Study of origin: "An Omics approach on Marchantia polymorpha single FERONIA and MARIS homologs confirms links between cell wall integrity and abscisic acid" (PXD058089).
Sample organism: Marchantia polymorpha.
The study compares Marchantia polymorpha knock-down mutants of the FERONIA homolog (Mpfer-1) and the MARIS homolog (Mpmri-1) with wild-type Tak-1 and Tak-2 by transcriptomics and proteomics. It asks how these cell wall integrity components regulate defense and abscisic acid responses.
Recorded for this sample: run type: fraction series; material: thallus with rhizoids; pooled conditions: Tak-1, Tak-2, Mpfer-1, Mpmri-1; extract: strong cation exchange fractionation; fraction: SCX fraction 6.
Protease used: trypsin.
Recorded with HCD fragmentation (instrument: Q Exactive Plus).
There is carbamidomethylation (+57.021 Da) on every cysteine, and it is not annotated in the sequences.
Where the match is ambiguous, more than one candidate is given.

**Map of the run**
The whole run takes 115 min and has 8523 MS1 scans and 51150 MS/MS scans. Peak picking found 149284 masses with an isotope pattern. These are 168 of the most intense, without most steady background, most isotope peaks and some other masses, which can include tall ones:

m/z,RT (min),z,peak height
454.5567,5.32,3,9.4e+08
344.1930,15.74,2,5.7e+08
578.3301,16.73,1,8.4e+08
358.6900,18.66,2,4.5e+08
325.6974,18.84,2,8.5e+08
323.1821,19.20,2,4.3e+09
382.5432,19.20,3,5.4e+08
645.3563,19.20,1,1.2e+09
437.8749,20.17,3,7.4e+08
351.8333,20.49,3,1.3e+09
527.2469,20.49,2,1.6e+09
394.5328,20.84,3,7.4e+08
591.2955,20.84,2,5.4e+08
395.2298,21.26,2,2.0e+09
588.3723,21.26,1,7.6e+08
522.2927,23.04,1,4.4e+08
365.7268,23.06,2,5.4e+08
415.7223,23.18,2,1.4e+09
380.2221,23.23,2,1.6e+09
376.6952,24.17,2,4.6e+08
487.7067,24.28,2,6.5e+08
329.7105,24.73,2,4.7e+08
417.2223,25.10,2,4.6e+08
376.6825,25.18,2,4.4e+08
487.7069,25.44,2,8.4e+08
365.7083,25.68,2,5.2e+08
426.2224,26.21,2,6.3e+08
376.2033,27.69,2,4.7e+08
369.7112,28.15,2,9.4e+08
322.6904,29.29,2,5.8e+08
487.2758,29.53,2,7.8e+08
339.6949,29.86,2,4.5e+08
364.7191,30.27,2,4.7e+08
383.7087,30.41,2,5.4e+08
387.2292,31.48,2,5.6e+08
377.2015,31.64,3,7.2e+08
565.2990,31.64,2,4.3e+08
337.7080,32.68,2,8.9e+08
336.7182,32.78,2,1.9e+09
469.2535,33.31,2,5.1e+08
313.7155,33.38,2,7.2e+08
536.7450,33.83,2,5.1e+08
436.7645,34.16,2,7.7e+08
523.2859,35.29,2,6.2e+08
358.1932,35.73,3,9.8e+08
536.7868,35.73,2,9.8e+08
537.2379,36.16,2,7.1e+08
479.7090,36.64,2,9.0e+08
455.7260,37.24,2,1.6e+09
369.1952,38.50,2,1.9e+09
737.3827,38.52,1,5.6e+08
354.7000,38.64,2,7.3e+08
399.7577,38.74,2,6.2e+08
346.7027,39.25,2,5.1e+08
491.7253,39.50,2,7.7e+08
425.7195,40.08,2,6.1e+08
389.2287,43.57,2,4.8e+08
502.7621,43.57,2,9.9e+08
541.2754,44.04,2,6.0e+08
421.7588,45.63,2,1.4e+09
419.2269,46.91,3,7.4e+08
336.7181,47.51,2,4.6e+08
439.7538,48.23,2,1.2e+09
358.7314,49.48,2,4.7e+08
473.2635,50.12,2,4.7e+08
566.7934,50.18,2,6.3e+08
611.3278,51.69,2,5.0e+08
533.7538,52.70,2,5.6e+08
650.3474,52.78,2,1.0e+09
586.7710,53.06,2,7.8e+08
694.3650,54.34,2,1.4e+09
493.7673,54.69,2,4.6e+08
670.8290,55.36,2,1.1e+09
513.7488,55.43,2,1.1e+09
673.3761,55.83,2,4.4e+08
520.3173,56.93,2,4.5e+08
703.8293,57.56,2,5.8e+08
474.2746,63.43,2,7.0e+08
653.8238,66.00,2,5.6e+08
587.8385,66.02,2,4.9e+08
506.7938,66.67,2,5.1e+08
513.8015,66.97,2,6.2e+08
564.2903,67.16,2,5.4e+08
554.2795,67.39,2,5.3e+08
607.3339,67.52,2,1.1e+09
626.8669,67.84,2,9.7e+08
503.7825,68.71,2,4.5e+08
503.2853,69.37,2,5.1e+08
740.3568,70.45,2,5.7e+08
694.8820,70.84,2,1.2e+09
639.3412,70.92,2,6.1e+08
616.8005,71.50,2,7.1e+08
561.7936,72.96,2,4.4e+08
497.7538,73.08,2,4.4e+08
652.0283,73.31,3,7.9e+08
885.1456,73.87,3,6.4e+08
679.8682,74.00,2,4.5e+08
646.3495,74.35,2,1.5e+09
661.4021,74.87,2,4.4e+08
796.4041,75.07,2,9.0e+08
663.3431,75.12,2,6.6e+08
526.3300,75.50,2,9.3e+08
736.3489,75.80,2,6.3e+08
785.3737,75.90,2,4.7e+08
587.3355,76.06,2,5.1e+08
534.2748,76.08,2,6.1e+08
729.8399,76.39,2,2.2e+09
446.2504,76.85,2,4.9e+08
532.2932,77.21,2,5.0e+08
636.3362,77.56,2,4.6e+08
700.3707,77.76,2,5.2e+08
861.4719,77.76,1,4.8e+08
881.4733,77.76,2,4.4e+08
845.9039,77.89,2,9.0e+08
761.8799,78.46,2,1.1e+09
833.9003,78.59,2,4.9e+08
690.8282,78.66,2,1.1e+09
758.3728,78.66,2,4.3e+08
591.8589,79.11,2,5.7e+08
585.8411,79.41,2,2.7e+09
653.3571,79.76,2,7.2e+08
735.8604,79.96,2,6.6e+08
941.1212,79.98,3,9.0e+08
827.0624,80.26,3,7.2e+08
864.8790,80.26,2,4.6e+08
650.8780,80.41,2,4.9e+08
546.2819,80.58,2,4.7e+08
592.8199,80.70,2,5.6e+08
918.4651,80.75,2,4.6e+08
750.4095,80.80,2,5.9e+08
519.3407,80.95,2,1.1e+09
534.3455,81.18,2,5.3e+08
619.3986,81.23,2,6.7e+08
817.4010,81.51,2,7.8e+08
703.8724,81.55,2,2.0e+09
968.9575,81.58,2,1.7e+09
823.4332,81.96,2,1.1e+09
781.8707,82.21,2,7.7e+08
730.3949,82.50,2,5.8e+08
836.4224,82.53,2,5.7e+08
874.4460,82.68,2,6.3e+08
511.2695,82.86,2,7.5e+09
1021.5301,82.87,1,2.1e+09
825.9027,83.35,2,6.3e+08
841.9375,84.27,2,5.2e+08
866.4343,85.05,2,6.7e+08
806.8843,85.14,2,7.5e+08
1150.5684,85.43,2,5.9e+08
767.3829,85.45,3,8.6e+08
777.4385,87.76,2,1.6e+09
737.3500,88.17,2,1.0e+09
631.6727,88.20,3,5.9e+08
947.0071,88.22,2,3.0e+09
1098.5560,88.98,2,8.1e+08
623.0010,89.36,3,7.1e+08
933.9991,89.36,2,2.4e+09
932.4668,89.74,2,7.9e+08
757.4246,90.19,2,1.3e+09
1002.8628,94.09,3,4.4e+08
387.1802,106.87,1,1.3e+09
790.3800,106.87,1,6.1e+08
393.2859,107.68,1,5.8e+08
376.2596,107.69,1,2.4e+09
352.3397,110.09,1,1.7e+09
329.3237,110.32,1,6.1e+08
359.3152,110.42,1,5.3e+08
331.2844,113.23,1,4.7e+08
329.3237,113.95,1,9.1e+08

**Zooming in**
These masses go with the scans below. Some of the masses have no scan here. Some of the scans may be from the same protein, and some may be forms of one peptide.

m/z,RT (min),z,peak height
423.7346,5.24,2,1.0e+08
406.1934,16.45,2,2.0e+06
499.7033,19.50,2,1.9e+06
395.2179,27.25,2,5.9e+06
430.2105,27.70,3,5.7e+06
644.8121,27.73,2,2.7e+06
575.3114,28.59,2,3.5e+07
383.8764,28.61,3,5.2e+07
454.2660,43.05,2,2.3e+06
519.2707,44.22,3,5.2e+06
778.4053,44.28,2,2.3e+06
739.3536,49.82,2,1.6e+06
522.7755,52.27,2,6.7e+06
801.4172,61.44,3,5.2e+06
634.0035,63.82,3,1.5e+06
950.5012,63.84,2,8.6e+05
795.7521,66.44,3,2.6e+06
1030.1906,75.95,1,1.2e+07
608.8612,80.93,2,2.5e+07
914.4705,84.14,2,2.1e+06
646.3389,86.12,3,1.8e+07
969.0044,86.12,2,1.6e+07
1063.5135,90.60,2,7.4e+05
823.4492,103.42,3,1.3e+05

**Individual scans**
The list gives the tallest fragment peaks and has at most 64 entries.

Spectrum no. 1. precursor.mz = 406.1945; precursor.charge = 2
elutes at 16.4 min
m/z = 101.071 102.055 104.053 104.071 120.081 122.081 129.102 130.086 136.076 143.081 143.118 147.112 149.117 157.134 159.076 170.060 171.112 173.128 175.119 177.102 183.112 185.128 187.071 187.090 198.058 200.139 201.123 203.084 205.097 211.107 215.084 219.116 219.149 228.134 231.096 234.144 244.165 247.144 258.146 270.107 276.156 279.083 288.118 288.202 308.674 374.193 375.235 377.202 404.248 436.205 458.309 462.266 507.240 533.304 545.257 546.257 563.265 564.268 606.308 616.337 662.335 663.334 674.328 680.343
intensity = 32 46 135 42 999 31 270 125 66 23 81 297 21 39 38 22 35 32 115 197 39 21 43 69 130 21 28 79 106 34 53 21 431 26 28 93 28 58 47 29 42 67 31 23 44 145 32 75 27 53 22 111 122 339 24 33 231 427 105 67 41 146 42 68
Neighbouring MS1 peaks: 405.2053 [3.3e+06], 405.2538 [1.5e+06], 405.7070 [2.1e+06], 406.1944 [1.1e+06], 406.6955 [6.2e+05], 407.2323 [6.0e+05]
Top candidate: MM(ox)ASSIR
Estimated confidence: 90%
Other contenders: M(ox)MASSIR - 10%
The peaks do not settle the modification site.
Fragment ions (first sequence): {"175.119": "y1 +R", "288.202": "y2 +I", "375.235": "y3 +S", "462.266": "y4 +S", "533.304": "y5 +A", "680.343": "y6 +M(ox)", "279.083": "b2 +MM(ox)", "616.337": "y6-CH4SO", "662.335": "y6-H2O", "215.084": "b2-CH4SO", "374.193": "precursor-CH4SO++", "104.053": "immonium M"}

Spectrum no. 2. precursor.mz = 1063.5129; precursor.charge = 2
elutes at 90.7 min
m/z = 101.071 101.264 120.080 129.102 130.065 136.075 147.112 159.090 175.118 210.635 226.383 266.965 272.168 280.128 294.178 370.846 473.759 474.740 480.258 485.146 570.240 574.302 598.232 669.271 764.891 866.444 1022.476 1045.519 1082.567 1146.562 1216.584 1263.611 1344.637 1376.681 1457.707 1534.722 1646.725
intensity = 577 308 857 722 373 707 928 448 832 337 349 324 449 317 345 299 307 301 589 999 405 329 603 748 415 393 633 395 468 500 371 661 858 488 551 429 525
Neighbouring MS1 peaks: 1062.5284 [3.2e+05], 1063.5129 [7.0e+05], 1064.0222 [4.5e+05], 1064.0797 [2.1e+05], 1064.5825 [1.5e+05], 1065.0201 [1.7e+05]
Top candidate: (pyro)-QEEDIAIQNHVLSADWFK
Estimated confidence: 90%
Fragment ions: {"147.112": "y1 +K", "294.178": "y2 +F", "480.258": "y3 +W", "866.444": "y7", "1216.584": "y10 +NHV", "1344.637": "y11 +Q", "764.891": "y13++ +AI", "485.146": "b4", "598.232": "b5 +I", "669.271": "b6 +A", "1646.725": "b15", "129.102": "y1-H2O", "570.240": "a5", "101.071": "immonium Q", "120.080": "immonium F", "159.090": "immonium W"}

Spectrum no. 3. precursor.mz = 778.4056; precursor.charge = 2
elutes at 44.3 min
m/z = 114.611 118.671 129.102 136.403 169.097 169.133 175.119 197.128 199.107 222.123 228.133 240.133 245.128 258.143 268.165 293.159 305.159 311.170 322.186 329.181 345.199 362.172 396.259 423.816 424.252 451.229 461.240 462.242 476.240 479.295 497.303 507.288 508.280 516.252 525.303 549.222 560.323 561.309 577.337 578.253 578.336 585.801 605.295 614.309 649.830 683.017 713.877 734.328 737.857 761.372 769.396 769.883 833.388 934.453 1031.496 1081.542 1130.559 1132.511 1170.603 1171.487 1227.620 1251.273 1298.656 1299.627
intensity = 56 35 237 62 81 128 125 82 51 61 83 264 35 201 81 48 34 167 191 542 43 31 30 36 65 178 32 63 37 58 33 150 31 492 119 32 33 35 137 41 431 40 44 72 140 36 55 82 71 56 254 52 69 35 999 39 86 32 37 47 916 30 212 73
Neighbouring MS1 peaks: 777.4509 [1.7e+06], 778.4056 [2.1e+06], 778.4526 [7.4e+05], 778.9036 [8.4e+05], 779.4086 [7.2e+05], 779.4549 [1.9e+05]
Top candidate: EKAPVPTVEEATER
Estimated confidence: 99%
Fragment ions: {"175.119": "y1 +R", "476.240": "y4 +ATE", "605.295": "y5 +E", "734.328": "y6 +E", "833.388": "y7 +V", "934.453": "y8 +T", "1031.496": "y9 +P", "516.252": "y9++", "1130.559": "y10 +V", "1227.620": "y11 +P", "614.309": "y11++", "1298.656": "y12 +A", "649.830": "y12++", "713.877": "y13++ +K", "258.143": "b2 +EK", "329.181": "b3 +A", "525.303": "b5 +PV", "240.133": "b2-H2O", "311.170": "b3-H2O", "507.288": "b5-H2O", "508.280": "b5-NH3", "497.303": "a5", "769.396": "precursor-H2O++", "769.883": "precursor-NH3++", "169.097": "int. AP", "169.133": "int. PV-CO", "197.128": "int. PV", "199.107": "int. PT", "268.165": "int. APV", "396.259": "int. KAPV"}

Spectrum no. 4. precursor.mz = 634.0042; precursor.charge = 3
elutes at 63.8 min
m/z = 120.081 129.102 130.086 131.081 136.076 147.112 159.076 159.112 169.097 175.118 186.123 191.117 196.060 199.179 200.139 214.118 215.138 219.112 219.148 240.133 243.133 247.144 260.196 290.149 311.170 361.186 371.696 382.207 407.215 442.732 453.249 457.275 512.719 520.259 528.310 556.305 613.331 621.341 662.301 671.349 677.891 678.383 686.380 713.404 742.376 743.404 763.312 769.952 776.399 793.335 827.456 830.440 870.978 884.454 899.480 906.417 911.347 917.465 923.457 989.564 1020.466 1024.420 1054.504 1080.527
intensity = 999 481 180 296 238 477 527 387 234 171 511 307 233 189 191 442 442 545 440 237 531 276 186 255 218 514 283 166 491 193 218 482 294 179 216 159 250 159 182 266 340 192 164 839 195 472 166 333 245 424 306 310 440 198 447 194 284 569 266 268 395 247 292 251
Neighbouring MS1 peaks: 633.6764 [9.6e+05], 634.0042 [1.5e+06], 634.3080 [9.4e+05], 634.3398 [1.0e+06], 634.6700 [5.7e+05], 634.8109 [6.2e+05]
Top candidate: FAAAAPAAAAAVSSGSAAPAAAK
Estimated confidence: 99%
Fragment ions: {"147.112": "y1 +K", "457.275": "y5", "528.310": "y6 +A", "686.380": "y8 +SA", "743.404": "y9 +G", "830.440": "y10 +S", "917.465": "y11 +S", "219.112": "b2 +FA", "290.149": "b3 +A", "361.186": "b4 +A", "671.349": "b8", "884.454": "b11 +AAA", "129.102": "y1-H2O", "130.086": "y1-NH3", "200.139": "y2-H2O", "191.117": "a2", "214.118": "int. AAA", "240.133": "int. AAP", "311.170": "int. AAAP", "382.207": "int. PAAAA", "120.081": "immonium F"}
Likely also present: VFNIMEEQEK (2+, m/z 633.81): b2 247.144, y5 662.301, y6 793.335, y7 906.417, y8 1020.466

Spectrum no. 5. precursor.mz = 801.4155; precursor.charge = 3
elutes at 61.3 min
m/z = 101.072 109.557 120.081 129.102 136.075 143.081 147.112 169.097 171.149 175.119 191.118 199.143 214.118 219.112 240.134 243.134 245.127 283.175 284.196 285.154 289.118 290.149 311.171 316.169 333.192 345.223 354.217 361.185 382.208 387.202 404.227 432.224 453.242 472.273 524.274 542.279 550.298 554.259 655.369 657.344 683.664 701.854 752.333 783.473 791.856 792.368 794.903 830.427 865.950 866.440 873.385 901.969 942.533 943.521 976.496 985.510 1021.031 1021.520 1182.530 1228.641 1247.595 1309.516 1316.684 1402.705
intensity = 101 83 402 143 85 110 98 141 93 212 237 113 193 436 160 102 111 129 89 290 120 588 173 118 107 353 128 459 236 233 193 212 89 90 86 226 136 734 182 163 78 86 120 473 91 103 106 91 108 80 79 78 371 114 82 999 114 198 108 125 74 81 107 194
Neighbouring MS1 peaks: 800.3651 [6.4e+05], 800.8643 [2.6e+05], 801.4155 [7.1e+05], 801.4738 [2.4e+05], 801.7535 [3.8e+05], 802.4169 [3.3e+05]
Top candidate: FAAAAPAAAASVSSGSAAPAAAKVEEK picked at isotope +1
Estimated confidence: 90%
Fragment ions: {"147.112": "y1 +K", "942.533": "y9", "1228.641": "y13", "1402.705": "y15 +SS", "701.854": "y15++", "794.903": "y17++ +SV", "830.427": "y18++ +A", "865.950": "y19++ +A", "985.510": "y22++ +PAA", "1021.031": "y23++ +A", "219.112": "b2 +FA", "290.149": "b3 +A", "361.185": "b4 +A", "432.224": "b5 +A", "129.102": "y1-H2O", "976.496": "y22-H2O++", "191.118": "a2", "333.192": "a4", "404.227": "a5", "214.118": "int. AAA", "240.134": "int. AAP", "285.154": "int. AAAA", "311.171": "int. AAAP", "382.208": "int. PAAAA", "120.081": "immonium F"}

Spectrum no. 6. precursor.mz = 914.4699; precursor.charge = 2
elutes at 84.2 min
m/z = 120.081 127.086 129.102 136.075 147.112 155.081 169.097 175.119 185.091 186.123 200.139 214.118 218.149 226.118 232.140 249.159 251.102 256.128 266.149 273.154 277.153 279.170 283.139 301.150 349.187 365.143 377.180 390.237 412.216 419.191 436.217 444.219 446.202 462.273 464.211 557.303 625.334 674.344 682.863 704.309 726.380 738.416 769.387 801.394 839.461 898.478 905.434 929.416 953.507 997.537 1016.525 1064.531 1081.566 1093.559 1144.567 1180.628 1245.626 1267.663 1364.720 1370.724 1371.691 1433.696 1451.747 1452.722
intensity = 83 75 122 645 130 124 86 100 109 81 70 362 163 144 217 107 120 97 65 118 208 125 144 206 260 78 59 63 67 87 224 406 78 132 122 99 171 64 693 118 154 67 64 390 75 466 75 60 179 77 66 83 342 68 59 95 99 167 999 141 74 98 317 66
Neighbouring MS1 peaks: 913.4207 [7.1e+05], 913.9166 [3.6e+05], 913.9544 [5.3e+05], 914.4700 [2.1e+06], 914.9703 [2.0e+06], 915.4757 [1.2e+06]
Top candidate: GGVYSPSVQNTLYLMAK
Estimated confidence: 99%
Fragment ions: {"147.112": "y1 +K", "218.149": "y2 +A", "349.187": "y3 +M", "462.273": "y4 +L", "625.334": "y5 +Y", "738.416": "y6 +L", "839.461": "y7 +T", "953.507": "y8 +N", "1081.566": "y9 +Q", "1180.628": "y10 +V", "1267.663": "y11 +S", "1364.720": "y12 +P", "682.863": "y12++", "1451.747": "y13 +S", "726.380": "y13++", "214.118": "b3 +GGV", "377.180": "b4 +Y", "464.211": "b5 +S", "129.102": "y1-H2O", "200.139": "y2-H2O", "1064.531": "y9-NH3", "674.344": "y12-NH3++", "446.202": "b5-H2O", "186.123": "a3", "436.217": "a5", "185.091": "int. SP", "249.159": "int. LY-CO", "251.102": "int. YS", "277.153": "int. LY", "390.237": "int. LYL", "412.216": "int. PSVQ", "136.075": "immonium Y"}

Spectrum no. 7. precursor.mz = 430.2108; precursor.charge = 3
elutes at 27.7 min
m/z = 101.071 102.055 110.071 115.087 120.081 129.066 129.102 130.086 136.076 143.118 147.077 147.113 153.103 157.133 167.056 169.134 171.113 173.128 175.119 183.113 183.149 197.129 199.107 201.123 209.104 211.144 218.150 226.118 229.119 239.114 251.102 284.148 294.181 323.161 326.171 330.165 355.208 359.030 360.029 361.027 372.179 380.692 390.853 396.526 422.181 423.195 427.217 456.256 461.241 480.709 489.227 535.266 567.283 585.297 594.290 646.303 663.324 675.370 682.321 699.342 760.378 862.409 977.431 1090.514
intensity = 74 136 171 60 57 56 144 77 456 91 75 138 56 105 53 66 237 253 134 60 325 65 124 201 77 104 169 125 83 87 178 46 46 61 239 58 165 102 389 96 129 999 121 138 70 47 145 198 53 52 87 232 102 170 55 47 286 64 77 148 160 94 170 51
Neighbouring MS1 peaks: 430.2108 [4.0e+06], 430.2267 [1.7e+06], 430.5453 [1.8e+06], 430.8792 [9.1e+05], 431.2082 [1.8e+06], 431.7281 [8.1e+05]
Top candidate: TPLDYNETHAK
Estimated confidence: 99%
Fragment ions: {"147.113": "y1 +K", "218.150": "y2 +A", "355.208": "y3 +H", "456.256": "y4 +T", "585.297": "y5 +E", "699.342": "y6 +N", "862.409": "y7 +Y", "977.431": "y8 +D", "1090.514": "y9 +L", "594.290": "y10++ +P", "396.526": "y10+++", "199.107": "b2 +TP", "427.217": "b4 +LD", "129.102": "y1-H2O", "130.086": "y1-NH3", "201.123": "y2-NH3", "567.283": "y5-H2O", "284.148": "y5-H2O++", "682.321": "y6-NH3", "423.195": "y7-NH3++", "480.709": "y8-NH3++", "294.181": "b3-H2O", "171.113": "a2", "326.171": "int. PLD", "102.055": "immonium E", "110.071": "immonium H", "136.076": "immonium Y"}

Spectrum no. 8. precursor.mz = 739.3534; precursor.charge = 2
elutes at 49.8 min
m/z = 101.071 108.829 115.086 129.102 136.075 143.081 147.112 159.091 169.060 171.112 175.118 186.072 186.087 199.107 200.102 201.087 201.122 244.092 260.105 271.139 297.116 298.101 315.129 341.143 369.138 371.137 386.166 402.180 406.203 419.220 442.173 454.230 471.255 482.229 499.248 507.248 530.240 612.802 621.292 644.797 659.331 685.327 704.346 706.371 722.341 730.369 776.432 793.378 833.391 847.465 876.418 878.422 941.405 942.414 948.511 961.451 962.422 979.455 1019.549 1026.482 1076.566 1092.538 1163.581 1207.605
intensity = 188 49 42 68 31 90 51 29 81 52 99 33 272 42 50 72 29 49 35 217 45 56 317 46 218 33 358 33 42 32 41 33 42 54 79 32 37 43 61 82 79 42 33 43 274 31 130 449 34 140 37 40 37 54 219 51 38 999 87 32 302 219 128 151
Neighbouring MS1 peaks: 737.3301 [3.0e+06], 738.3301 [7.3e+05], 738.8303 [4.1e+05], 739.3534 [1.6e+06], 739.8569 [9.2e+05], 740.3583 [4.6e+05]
Top candidate: ANEAIWATNTSSGR
Estimated confidence: 99%
Fragment ions: {"175.118": "y1 +R", "406.203": "y4 +SSG", "507.248": "y5 +T", "621.292": "y6 +N", "722.341": "y7 +T", "793.378": "y8 +A", "979.455": "y9 +W", "1092.538": "y10 +I", "1163.581": "y11 +A", "186.087": "b2 +AN", "315.129": "b3 +E", "386.166": "b4 +A", "499.248": "b5 +I", "685.327": "b6 +W", "961.451": "y9-H2O", "962.422": "y9-NH3", "169.060": "b2-NH3", "297.116": "b3-H2O", "298.101": "b3-NH3", "369.138": "b4-NH3", "471.255": "a5", "201.087": "int. EA", "244.092": "int. NE", "159.091": "immonium W"}
Likely also present: AAQMGATASNSSLLR (2+, m/z 739.38): b2 143.081, b3 271.139, b4 402.180, b6 530.240, y8 847.465, y9 948.511, y10 1019.549, y11 1076.566, y12 1207.605

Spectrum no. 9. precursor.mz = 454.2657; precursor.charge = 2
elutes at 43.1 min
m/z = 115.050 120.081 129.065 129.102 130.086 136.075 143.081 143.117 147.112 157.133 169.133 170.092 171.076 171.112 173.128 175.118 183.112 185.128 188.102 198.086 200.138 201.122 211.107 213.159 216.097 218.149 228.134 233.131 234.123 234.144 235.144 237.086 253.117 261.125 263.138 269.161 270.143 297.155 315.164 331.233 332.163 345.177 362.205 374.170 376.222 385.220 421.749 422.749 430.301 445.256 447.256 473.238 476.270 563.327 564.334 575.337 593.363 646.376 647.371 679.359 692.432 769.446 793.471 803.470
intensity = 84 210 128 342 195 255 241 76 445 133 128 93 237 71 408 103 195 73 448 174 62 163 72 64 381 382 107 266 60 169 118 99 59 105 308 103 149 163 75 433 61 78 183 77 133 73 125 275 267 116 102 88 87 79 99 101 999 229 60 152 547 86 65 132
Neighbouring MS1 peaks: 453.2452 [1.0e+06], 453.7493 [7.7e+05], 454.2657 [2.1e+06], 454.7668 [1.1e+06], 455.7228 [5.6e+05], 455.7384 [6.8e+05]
Top candidate: NTVYVLAK
Estimated confidence: 99%
Fragment ions: {"147.112": "y1 +K", "218.149": "y2 +A", "331.233": "y3 +L", "430.301": "y4 +V", "593.363": "y5 +Y", "692.432": "y6 +V", "216.097": "b2 +NT", "315.164": "b3 +V", "129.102": "y1-H2O", "130.086": "y1-NH3", "200.138": "y2-H2O", "201.122": "y2-NH3", "198.086": "b2-H2O", "297.155": "b3-H2O", "188.102": "a2", "445.256": "precursor-H2O++", "157.133": "int. LA-CO", "185.128": "int. LA", "213.159": "int. VL", "235.144": "int. VY-CO", "263.138": "int. VY", "362.205": "int. VYV", "376.222": "int. YVL", "447.256": "int. YVLA", "136.075": "immonium Y"}
Likely also present: M(ox)LAVLESK (2+, m/z 453.75): y2 234.144, b2 261.125, b3 332.163, y4 476.270, y5 575.337, y6 646.376

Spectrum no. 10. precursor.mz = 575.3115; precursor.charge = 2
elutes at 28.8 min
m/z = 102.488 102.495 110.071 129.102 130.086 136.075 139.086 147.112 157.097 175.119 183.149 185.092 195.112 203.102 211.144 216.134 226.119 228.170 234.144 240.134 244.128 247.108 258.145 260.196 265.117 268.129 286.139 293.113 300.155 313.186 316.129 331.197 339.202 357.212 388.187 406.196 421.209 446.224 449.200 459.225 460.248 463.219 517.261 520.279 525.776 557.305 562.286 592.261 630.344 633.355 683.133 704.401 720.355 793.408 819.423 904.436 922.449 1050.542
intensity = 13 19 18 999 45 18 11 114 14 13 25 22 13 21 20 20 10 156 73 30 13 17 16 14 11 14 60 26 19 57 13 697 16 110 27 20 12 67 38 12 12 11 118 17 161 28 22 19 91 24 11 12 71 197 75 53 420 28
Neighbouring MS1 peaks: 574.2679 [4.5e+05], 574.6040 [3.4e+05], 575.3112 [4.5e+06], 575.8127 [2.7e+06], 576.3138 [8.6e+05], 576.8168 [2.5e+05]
Top candidate: VKEYLADPSK
Estimated confidence: 99%
Fragment ions: {"147.112": "y1 +K", "234.144": "y2 +S", "331.197": "y3 +P", "446.224": "y4 +D", "517.261": "y5 +A", "630.344": "y6 +L", "793.408": "y7 +Y", "922.449": "y8 +E", "1050.542": "y9 +K", "525.776": "y9++", "228.170": "b2 +VK", "357.212": "b3 +E", "520.279": "b4 +Y", "633.355": "b5 +L", "704.401": "b6 +A", "819.423": "b7 +D", "129.102": "y1-H2O", "130.086": "y1-NH3", "216.134": "y2-H2O", "313.186": "y3-H2O", "904.436": "y8-H2O", "211.144": "b2-NH3", "339.202": "b3-H2O", "157.097": "int. PS-CO", "185.092": "int. PS", "240.134": "int. KE-H2O", "258.145": "int. KE", "265.117": "int. EY-CO", "293.113": "int. EY", "300.155": "int. LAD", "388.187": "int. EYL-H2O", "406.196": "int. EYL", "421.209": "int. KEY", "463.219": "int. YLAD", "136.075": "immonium Y"}

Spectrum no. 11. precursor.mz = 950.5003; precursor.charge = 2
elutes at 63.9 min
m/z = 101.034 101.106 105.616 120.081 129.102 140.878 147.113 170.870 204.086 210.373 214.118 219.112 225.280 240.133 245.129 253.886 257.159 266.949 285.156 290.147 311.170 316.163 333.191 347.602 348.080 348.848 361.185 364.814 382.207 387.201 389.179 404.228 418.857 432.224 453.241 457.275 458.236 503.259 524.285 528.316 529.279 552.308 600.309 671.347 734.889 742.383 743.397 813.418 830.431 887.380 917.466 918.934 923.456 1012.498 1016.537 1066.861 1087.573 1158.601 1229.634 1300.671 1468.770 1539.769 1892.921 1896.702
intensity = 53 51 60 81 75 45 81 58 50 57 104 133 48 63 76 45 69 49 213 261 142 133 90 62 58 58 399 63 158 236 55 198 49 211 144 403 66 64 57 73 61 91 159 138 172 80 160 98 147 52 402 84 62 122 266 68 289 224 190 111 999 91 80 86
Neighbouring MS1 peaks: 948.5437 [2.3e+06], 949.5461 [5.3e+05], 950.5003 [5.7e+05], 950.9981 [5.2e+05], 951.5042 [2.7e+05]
The same neutral mass as scan 4, in a different charge state and at about the same time. Shared peaks include that scan's b4, b8, y1, y5, y6, y9, y10 and y11.
Top candidate: FAAAAPAAAAAVSSGSAAPAAAK
Estimated confidence: 99%
Fragment ions: {"147.113": "y1 +K", "457.275": "y5", "528.316": "y6 +A", "743.397": "y9 +GSA", "830.431": "y10 +S", "917.466": "y11 +S", "1016.537": "y12 +V", "1087.573": "y13 +A", "1158.601": "y14 +A", "1229.634": "y15 +A", "1300.671": "y16 +A", "1468.770": "y18 +PA", "734.889": "y18++", "219.112": "b2 +FA", "290.147": "b3 +A", "361.185": "b4 +A", "432.224": "b5 +A", "529.279": "b6 +P", "600.309": "b7 +A", "671.347": "b8 +A", "742.383": "b9 +A", "813.418": "b10 +A", "129.102": "y1-H2O", "333.191": "a4", "404.228": "a5", "214.118": "int. AAA", "240.133": "int. AAP", "285.156": "int. AAAA", "311.170": "int. AAAP", "382.207": "int. PAAAA", "453.241": "int. PAAAAA", "101.106": "immonium K", "120.081": "immonium F"}

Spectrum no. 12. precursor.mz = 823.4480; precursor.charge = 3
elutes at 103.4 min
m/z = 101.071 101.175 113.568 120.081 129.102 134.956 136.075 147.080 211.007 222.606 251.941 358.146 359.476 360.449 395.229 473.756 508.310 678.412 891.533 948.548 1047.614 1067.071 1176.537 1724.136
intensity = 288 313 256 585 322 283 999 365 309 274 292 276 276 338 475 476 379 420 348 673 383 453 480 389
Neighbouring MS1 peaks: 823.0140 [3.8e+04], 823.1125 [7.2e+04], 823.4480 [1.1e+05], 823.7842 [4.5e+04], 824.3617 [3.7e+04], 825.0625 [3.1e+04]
Top candidate: TGNDAYLNLMTLLVGNVGLIFTK picked at isotope +1
Estimated confidence: 90%
Fragment ions: {"395.229": "y3 +FTK", "508.310": "y4 +I", "678.412": "y6 +GL", "891.533": "y8 +NV", "948.548": "y9 +G", "1047.614": "y10 +V", "129.102": "y1-H2O", "1176.537": "b11-H2O", "120.081": "immonium F", "136.075": "immonium Y"}

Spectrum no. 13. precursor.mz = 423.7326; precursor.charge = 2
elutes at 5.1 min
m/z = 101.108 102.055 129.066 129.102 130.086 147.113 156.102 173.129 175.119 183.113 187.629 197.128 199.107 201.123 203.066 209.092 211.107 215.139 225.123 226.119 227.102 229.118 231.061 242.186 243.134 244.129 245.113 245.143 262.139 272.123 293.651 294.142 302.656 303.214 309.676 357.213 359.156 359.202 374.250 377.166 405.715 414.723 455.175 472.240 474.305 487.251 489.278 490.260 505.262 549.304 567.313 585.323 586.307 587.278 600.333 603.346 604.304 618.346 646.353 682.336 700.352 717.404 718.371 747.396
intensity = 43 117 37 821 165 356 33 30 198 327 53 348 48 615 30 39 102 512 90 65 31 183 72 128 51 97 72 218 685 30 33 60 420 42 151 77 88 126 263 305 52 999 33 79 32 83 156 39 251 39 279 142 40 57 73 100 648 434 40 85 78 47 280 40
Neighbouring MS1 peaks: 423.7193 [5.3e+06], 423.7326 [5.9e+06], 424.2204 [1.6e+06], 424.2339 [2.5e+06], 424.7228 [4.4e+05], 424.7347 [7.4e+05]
Top candidate: KIDDLDK
Estimated confidence: 45%
Other contenders: KIDDIDK - 45%
These differ only by I and L, which have the same mass.
Fragment ions (first sequence): {"147.113": "y1 +K", "262.139": "y2 +D", "242.186": "b2 +KI", "357.213": "b3 +D", "472.240": "b4 +D", "585.323": "b5 +L", "700.352": "b6 +D", "129.102": "y1-H2O", "130.086": "y1-NH3", "244.129": "y2-H2O", "245.113": "y2-NH3", "567.313": "b5-H2O", "682.336": "b6-H2O", "101.108": "a1", "414.723": "precursor-H2O++"}

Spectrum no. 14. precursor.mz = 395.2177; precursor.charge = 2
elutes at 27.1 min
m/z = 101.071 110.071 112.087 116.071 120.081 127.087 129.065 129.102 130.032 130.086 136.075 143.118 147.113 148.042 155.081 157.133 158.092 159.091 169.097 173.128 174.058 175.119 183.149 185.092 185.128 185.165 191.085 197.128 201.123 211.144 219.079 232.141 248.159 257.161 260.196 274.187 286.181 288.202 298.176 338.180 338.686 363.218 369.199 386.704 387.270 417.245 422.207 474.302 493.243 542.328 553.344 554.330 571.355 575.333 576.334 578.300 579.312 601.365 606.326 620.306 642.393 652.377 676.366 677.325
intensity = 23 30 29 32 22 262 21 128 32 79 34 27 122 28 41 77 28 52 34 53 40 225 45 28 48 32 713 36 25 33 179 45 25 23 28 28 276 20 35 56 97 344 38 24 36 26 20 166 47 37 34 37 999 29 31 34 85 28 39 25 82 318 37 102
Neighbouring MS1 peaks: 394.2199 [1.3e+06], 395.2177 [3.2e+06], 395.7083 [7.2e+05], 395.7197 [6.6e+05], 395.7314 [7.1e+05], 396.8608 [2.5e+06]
Top candidate: M(ox)APSLVR
Estimated confidence: 99%
Fragment ions: {"175.119": "y1 +R", "274.187": "y2 +V", "387.270": "y3 +L", "474.302": "y4 +S", "571.355": "y5 +P", "286.181": "y5++", "642.393": "y6 +A", "219.079": "b2 +M(ox)A", "158.092": "y1-NH3", "257.161": "y2-NH3", "553.344": "y5-H2O", "554.330": "y5-NH3", "155.081": "b2-CH4SO", "191.085": "a2", "363.218": "precursor-CH4SO++", "386.704": "precursor-NH3++", "169.097": "int. AP", "173.128": "int. SL-CO", "185.092": "int. PS", "201.123": "int. SL", "298.176": "int. PSL", "112.087": "immonium R-NH3"}

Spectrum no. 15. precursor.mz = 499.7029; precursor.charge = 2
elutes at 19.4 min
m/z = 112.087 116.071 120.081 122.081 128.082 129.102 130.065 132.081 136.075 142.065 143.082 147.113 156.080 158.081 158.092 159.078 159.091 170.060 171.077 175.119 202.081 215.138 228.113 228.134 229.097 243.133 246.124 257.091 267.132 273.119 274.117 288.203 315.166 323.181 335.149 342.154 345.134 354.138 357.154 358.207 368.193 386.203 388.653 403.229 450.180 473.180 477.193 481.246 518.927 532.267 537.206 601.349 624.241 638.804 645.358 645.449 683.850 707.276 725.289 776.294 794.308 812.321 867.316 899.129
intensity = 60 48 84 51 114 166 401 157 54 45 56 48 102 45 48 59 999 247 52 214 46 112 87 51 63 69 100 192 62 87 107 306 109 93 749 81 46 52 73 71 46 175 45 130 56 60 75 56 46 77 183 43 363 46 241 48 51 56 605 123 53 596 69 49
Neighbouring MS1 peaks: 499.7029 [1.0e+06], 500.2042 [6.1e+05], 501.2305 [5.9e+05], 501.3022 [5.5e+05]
Top candidate: WSTSSDCR
Estimated confidence: 99%
Fragment ions: {"175.119": "y1 +R", "335.149": "y2 +C", "450.180": "y3 +D", "537.206": "y4 +S", "624.241": "y5 +S", "725.289": "y6 +T", "812.321": "y7 +S", "274.117": "b2 +WS", "158.092": "y1-NH3", "707.276": "y6-H2O", "354.138": "y6-H2O++", "794.308": "y7-H2O", "357.154": "b3-H2O", "246.124": "a2", "112.087": "immonium R-NH3", "159.091": "immonium W"}

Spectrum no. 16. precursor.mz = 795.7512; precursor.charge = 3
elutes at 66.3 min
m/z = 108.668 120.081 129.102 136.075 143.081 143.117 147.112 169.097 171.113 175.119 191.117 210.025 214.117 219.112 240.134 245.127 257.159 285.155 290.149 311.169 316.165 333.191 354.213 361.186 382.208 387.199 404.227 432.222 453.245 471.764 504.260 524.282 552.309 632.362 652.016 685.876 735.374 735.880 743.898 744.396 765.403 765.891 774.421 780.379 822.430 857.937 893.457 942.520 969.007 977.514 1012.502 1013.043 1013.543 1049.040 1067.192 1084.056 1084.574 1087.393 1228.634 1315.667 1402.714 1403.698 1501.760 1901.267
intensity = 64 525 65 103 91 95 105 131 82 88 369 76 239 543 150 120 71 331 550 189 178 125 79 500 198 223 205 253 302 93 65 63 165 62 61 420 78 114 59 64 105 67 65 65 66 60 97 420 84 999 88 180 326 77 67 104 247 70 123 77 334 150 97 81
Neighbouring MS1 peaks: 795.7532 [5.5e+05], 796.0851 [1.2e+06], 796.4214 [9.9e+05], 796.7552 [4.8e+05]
Relative to scan 4, this peptide measures about 485.24 Da heavier. Recurring here: scan 4's b2, b3, b4 and y1. Moved by the same mass: scan 4's y5 to 942.520 (y9 here), y6 to 1013.543 (y10 here), y9 to 1228.634 (y13 here), y10 to 1315.667 (y14 here), y11 to 1402.714 (y15 here).
Top candidate: FAAAAPAAAAAVSSGSAAPAAAKVEEK
Estimated confidence: 99%
Fragment ions: {"147.112": "y1 +K", "504.260": "y4 +VEE", "632.362": "y5 +K", "774.421": "y7 +AA", "942.520": "y9 +PA", "471.764": "y9++", "1013.543": "y10 +A", "1084.574": "y11 +A", "1228.634": "y13 +GS", "1315.667": "y14 +S", "1402.714": "y15 +S", "1501.760": "y16 +V", "822.430": "y18++ +AA", "857.937": "y19++ +A", "893.457": "y20++ +A", "977.514": "y22++ +PA", "1013.043": "y23++ +A", "1084.056": "y25++ +AA", "219.112": "b2 +FA", "290.149": "b3 +A", "361.186": "b4 +A", "432.222": "b5 +A", "129.102": "y1-H2O", "969.007": "y22-NH3++", "191.117": "a2", "333.191": "a4", "404.227": "a5", "143.081": "int. AA", "143.117": "int. AV-CO", "169.097": "int. AP", "171.113": "int. AV", "214.117": "int. AAA", "240.134": "int. AAP", "285.155": "int. AAAA", "311.169": "int. AAAP", "382.208": "int. PAAAA", "453.245": "int. PAAAAA", "120.081": "immonium F"}

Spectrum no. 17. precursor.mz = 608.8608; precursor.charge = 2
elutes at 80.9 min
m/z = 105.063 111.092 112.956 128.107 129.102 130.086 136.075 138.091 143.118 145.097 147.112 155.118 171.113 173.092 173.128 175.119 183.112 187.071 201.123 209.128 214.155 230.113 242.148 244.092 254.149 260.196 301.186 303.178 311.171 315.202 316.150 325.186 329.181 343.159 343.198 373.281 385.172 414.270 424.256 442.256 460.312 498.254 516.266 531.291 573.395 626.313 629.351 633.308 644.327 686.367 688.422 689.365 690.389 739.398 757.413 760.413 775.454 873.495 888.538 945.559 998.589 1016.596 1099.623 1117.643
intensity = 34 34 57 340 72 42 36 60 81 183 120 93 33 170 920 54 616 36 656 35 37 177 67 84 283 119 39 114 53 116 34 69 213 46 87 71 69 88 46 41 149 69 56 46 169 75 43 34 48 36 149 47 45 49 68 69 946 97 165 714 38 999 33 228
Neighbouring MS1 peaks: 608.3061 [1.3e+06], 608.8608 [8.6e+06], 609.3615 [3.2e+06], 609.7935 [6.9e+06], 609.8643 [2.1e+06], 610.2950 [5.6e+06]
Top candidate: VTAGISDLSLLK
Estimated confidence: 99%
Fragment ions: {"147.112": "y1 +K", "260.196": "y2 +L", "373.281": "y3 +L", "460.312": "y4 +S", "573.395": "y5 +L", "688.422": "y6 +D", "775.454": "y7 +S", "888.538": "y8 +I", "945.559": "y9 +G", "1016.596": "y10 +A", "1117.643": "y11 +T", "201.123": "b2 +VT", "329.181": "b4 +AG", "644.327": "b7 +ISD", "757.413": "b8 +L", "129.102": "y1-H2O", "130.086": "y1-NH3", "998.589": "y10-H2O", "183.112": "b2-H2O", "254.149": "b3-H2O", "311.171": "b4-H2O", "424.256": "b5-H2O", "626.313": "b7-H2O", "739.398": "b8-H2O", "173.128": "a2", "301.186": "a4", "143.118": "int. GI-CO", "145.097": "int. TA-CO", "171.113": "int. GI", "173.092": "int. TA", "230.113": "int. TAG", "242.148": "int. AGI", "316.150": "int. ISD", "343.198": "int. TAGI"}

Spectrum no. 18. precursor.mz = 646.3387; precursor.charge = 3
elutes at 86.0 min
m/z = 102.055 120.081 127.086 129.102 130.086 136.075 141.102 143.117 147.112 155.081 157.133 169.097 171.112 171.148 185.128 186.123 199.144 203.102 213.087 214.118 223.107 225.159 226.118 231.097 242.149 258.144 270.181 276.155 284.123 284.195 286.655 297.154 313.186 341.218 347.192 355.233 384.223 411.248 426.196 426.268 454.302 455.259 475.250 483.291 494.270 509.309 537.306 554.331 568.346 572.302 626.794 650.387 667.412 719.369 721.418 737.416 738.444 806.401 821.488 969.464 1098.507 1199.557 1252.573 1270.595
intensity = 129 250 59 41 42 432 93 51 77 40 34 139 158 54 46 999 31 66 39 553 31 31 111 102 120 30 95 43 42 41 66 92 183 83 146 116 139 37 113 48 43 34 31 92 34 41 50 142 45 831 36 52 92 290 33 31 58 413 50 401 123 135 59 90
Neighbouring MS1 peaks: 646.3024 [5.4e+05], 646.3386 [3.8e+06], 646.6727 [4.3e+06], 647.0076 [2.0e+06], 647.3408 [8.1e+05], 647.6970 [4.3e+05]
Top candidate: NVVAVALATEYSFPQAEK
Estimated confidence: 99%
Fragment ions: {"147.112": "y1 +K", "276.155": "y2 +E", "347.192": "y3 +A", "475.250": "y4 +Q", "572.302": "y5 +P", "286.655": "y5++", "719.369": "y6 +F", "806.401": "y7 +S", "969.464": "y8 +Y", "1098.507": "y9 +E", "1199.557": "y10 +T", "1270.595": "y11 +A", "214.118": "b2 +NV", "313.186": "b3 +V", "384.223": "b4 +A", "483.291": "b5 +V", "554.331": "b6 +A", "667.412": "b7 +L", "738.444": "b8 +A", "129.102": "y1-H2O", "130.086": "y1-NH3", "258.144": "y2-H2O", "1252.573": "y11-H2O", "626.794": "y11-H2O++", "537.306": "b6-NH3", "650.387": "b7-NH3", "721.418": "b8-NH3", "821.488": "b9-H2O", "186.123": "a2", "143.117": "int. VA-CO", "157.133": "int. AL-CO", "171.112": "int. VA", "171.148": "int. VV-CO", "185.128": "int. AL", "199.144": "int. VV", "203.102": "int. TE-CO", "213.087": "int. TE-H2O", "226.118": "int. PQ", "231.097": "int. TE", "242.149": "int. AVA", "270.181": "int. VVA", "284.195": "int. VAL", "297.154": "int. PQA", "341.218": "int. VAVA", "355.233": "int. AVAL", "426.196": "int. PQAE", "102.055": "immonium E", "120.081": "immonium F", "136.075": "immonium Y"}

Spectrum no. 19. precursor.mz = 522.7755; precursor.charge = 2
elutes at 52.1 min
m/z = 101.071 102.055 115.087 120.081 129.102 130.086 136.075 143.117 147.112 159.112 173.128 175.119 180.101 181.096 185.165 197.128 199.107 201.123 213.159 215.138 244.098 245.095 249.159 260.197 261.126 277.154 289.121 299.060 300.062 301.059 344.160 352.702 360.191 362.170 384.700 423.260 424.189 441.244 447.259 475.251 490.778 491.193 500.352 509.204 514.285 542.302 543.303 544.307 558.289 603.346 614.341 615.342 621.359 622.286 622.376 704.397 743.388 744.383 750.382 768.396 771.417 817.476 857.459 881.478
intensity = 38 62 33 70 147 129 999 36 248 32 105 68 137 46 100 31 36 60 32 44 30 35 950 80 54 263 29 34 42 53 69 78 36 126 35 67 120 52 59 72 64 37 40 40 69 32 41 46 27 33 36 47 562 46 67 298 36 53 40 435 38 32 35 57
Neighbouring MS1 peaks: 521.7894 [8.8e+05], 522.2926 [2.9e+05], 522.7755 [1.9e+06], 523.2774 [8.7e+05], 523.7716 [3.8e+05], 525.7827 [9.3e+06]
Top candidate: YIM(ox)PTYIK
Estimated confidence: 99%
Fragment ions: {"147.112": "y1 +K", "260.197": "y2 +I", "423.260": "y3 +Y", "621.359": "y5 +PT", "768.396": "y6 +M(ox)", "384.700": "y6++", "881.478": "y7 +I", "441.244": "y7++", "277.154": "b2 +YI", "424.189": "b3 +M(ox)", "622.286": "b5 +PT", "129.102": "y1-H2O", "130.086": "y1-NH3", "603.346": "y5-H2O", "704.397": "y6-CH4SO", "750.382": "y6-H2O", "352.702": "y6-CH4SO++", "817.476": "y7-CH4SO", "360.191": "b3-CH4SO", "558.289": "b5-CH4SO", "249.159": "a2", "490.778": "precursor-CH4SO++", "181.096": "int. PT-H2O", "199.107": "int. PT", "245.095": "int. M(ox)P", "261.126": "int. IM(ox)", "344.160": "int. PTY-H2O", "362.170": "int. PTY", "475.251": "int. PTYI", "509.204": "int. M(ox)PTY", "136.075": "immonium Y"}

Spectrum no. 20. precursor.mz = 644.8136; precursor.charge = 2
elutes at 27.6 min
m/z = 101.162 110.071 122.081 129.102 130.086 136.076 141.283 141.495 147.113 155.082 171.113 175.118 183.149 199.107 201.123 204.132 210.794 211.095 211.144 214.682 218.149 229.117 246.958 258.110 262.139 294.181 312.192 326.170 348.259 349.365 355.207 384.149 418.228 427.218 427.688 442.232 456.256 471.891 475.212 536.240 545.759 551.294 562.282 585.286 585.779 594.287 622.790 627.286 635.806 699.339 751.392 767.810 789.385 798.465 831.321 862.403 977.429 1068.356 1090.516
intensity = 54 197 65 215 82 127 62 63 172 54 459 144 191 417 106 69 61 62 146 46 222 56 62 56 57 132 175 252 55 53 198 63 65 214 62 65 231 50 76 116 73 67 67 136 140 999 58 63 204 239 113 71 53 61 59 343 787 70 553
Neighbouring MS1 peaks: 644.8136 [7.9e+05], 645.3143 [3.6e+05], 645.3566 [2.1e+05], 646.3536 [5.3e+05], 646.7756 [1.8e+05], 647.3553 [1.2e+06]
Same neutral mass as scan 7, at another charge and at about the same time. The peaks in common include scan 7's y2, y3, y4, y6, y7, y8, y9 and y10++.
Top candidate: TPLDYNETHAK
Estimated confidence: 99%
Fragment ions: {"147.113": "y1 +K", "218.149": "y2 +A", "355.207": "y3 +H", "456.256": "y4 +T", "699.339": "y6 +NE", "862.403": "y7 +Y", "977.429": "y8 +D", "1090.516": "y9 +L", "545.759": "y9++", "594.287": "y10++ +P", "199.107": "b2 +TP", "312.192": "b3 +L", "427.218": "b4 +D", "536.240": "b9++", "129.102": "y1-H2O", "130.086": "y1-NH3", "201.123": "y2-NH3", "585.286": "y10-H2O++", "585.779": "y10-NH3++", "294.181": "b3-H2O", "171.113": "a2", "635.806": "precursor-H2O++", "183.149": "int. PL-CO", "211.144": "int. PL", "229.117": "int. LD", "326.170": "int. PLD", "110.071": "immonium H", "136.076": "immonium Y"}

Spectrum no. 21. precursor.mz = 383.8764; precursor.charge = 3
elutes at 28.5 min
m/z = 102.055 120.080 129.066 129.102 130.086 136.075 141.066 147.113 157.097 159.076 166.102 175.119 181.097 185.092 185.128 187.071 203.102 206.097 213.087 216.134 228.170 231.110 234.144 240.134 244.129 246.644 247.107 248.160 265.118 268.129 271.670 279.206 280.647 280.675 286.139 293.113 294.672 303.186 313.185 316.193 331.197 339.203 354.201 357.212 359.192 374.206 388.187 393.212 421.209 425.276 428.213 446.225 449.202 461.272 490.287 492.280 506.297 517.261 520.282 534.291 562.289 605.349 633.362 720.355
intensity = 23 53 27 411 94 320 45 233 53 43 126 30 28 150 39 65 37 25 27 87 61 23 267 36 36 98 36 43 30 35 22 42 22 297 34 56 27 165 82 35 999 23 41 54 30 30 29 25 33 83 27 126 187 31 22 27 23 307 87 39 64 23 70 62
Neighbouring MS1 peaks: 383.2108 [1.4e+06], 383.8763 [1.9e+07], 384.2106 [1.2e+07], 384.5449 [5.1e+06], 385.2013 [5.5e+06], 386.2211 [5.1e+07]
Same neutral mass as scan 10, at another charge and at about the same time. Recurring here: that scan's b2, b3, b5, y1, y2, y3, y4 and y5.
Top candidate: VKEYLADPSK
Estimated confidence: 99%
Fragment ions: {"147.113": "y1 +K", "234.144": "y2 +S", "331.197": "y3 +P", "166.102": "y3++", "446.225": "y4 +D", "517.261": "y5 +A", "228.170": "b2 +VK", "357.212": "b3 +E", "633.362": "b5 +YL", "129.102": "y1-H2O", "130.086": "y1-NH3", "216.134": "y2-H2O", "313.185": "y3-H2O", "157.097": "y3-H2O++", "428.213": "y4-H2O", "339.203": "b3-H2O", "159.076": "int. AD-CO", "185.092": "int. PS", "185.128": "int. LA", "187.071": "int. AD", "213.087": "int. DP", "265.118": "int. EY-CO", "293.113": "int. EY", "421.209": "int. KEY", "534.291": "int. KEYL", "102.055": "immonium E", "136.075": "immonium Y"}

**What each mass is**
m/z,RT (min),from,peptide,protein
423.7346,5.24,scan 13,KIDDLDK (I or L uncertain),Charged multivesicular body protein 5 (A0A176VI87)
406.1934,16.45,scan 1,MM(ox)ASSIR (site uncertain),Uricase (A0A176WE49)
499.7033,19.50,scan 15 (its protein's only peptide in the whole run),WSTSSDCR,Uncharacterized protein (A0AAF6B0Q8) (rests on one peptide)
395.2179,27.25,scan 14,M(ox)APSLVR,NADH:ubiquinone oxidoreductase-like 20kDa subunit domain-containing protein (A0A679DYI6)
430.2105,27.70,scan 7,TPLDYNETHAK,Uricase (A0A176WE49)
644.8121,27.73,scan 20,TPLDYNETHAK,Uricase (A0A176WE49)
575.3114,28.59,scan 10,VKEYLADPSK,60S acidic ribosomal protein P0 (A0A176VRF1)
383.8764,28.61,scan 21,VKEYLADPSK,60S acidic ribosomal protein P0 (A0A176VRF1)
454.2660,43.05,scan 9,NTVYVLAK,Uricase (A0A176WE49)
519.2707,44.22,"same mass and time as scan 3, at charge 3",EKAPVPTVEEATER,Charged multivesicular body protein 5 (A0A176VI87)
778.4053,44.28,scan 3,EKAPVPTVEEATER,Charged multivesicular body protein 5 (A0A176VI87)
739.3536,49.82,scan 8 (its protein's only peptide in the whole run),ANEAIWATNTSSGR,Bulb-type lectin domain-containing protein (A0AAF6BZ20) (or a close relative) (rests on one peptide)
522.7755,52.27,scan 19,YIM(ox)PTYIK,Farnesyl diphosphate synthase (A0AAF6B3M8)
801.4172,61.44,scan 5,FAAAAPAAAASVSSGSAAPAAAKVEEK picked at isotope +1,a variant or close relative of 60S acidic ribosomal protein P0 (A0A176VRF1)
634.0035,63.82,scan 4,FAAAAPAAAAAVSSGSAAPAAAK,60S acidic ribosomal protein P0 (A0A176VRF1)
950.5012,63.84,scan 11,FAAAAPAAAAAVSSGSAAPAAAK,60S acidic ribosomal protein P0 (A0A176VRF1)
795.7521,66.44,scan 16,FAAAAPAAAAAVSSGSAAPAAAKVEEK,60S acidic ribosomal protein P0 (A0A176VRF1)
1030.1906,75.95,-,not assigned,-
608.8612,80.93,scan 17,VTAGISDLSLLK,Uricase (A0A176WE49)
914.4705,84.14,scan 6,GGVYSPSVQNTLYLMAK,Uricase (A0A176WE49)
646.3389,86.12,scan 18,NVVAVALATEYSFPQAEK,60S acidic ribosomal protein P0 (A0A176VRF1)
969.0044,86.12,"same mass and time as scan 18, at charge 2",NVVAVALATEYSFPQAEK,60S acidic ribosomal protein P0 (A0A176VRF1)
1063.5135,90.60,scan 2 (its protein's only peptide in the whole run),(pyro)-QEEDIAIQNHVLSADWFK,5-formyltetrahydrofolate cyclo-ligase (A0AAF6APV4) (rests on one peptide)
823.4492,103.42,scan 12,TGNDAYLNLMTLLVGNVGLIFTK picked at isotope +1,60S acidic ribosomal protein P0 (A0A176VRF1)

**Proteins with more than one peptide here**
- Scans 1, 6, 7, 9, 17 and 20: 5 peptides of Uricase (AXG93_1842s1110, A0A176WE49). These scans cover residues 68-75, 148-159, 183-189, 197-207 and 222-238 of its 300 residues.
- Scans 3 and 13: 2 peptides of Charged multivesicular body protein 5 (AXG93_2584s1560, A0A176VI87). These scans cover residues 10-23 and 124-130 of its 243 residues.
- Scans 4, 5, 10, 11, 12, 16, 18 and 21: 6 peptides of 60S acidic ribosomal protein P0 (AXG93_285s1150, A0A176VRF1) or of its close relatives.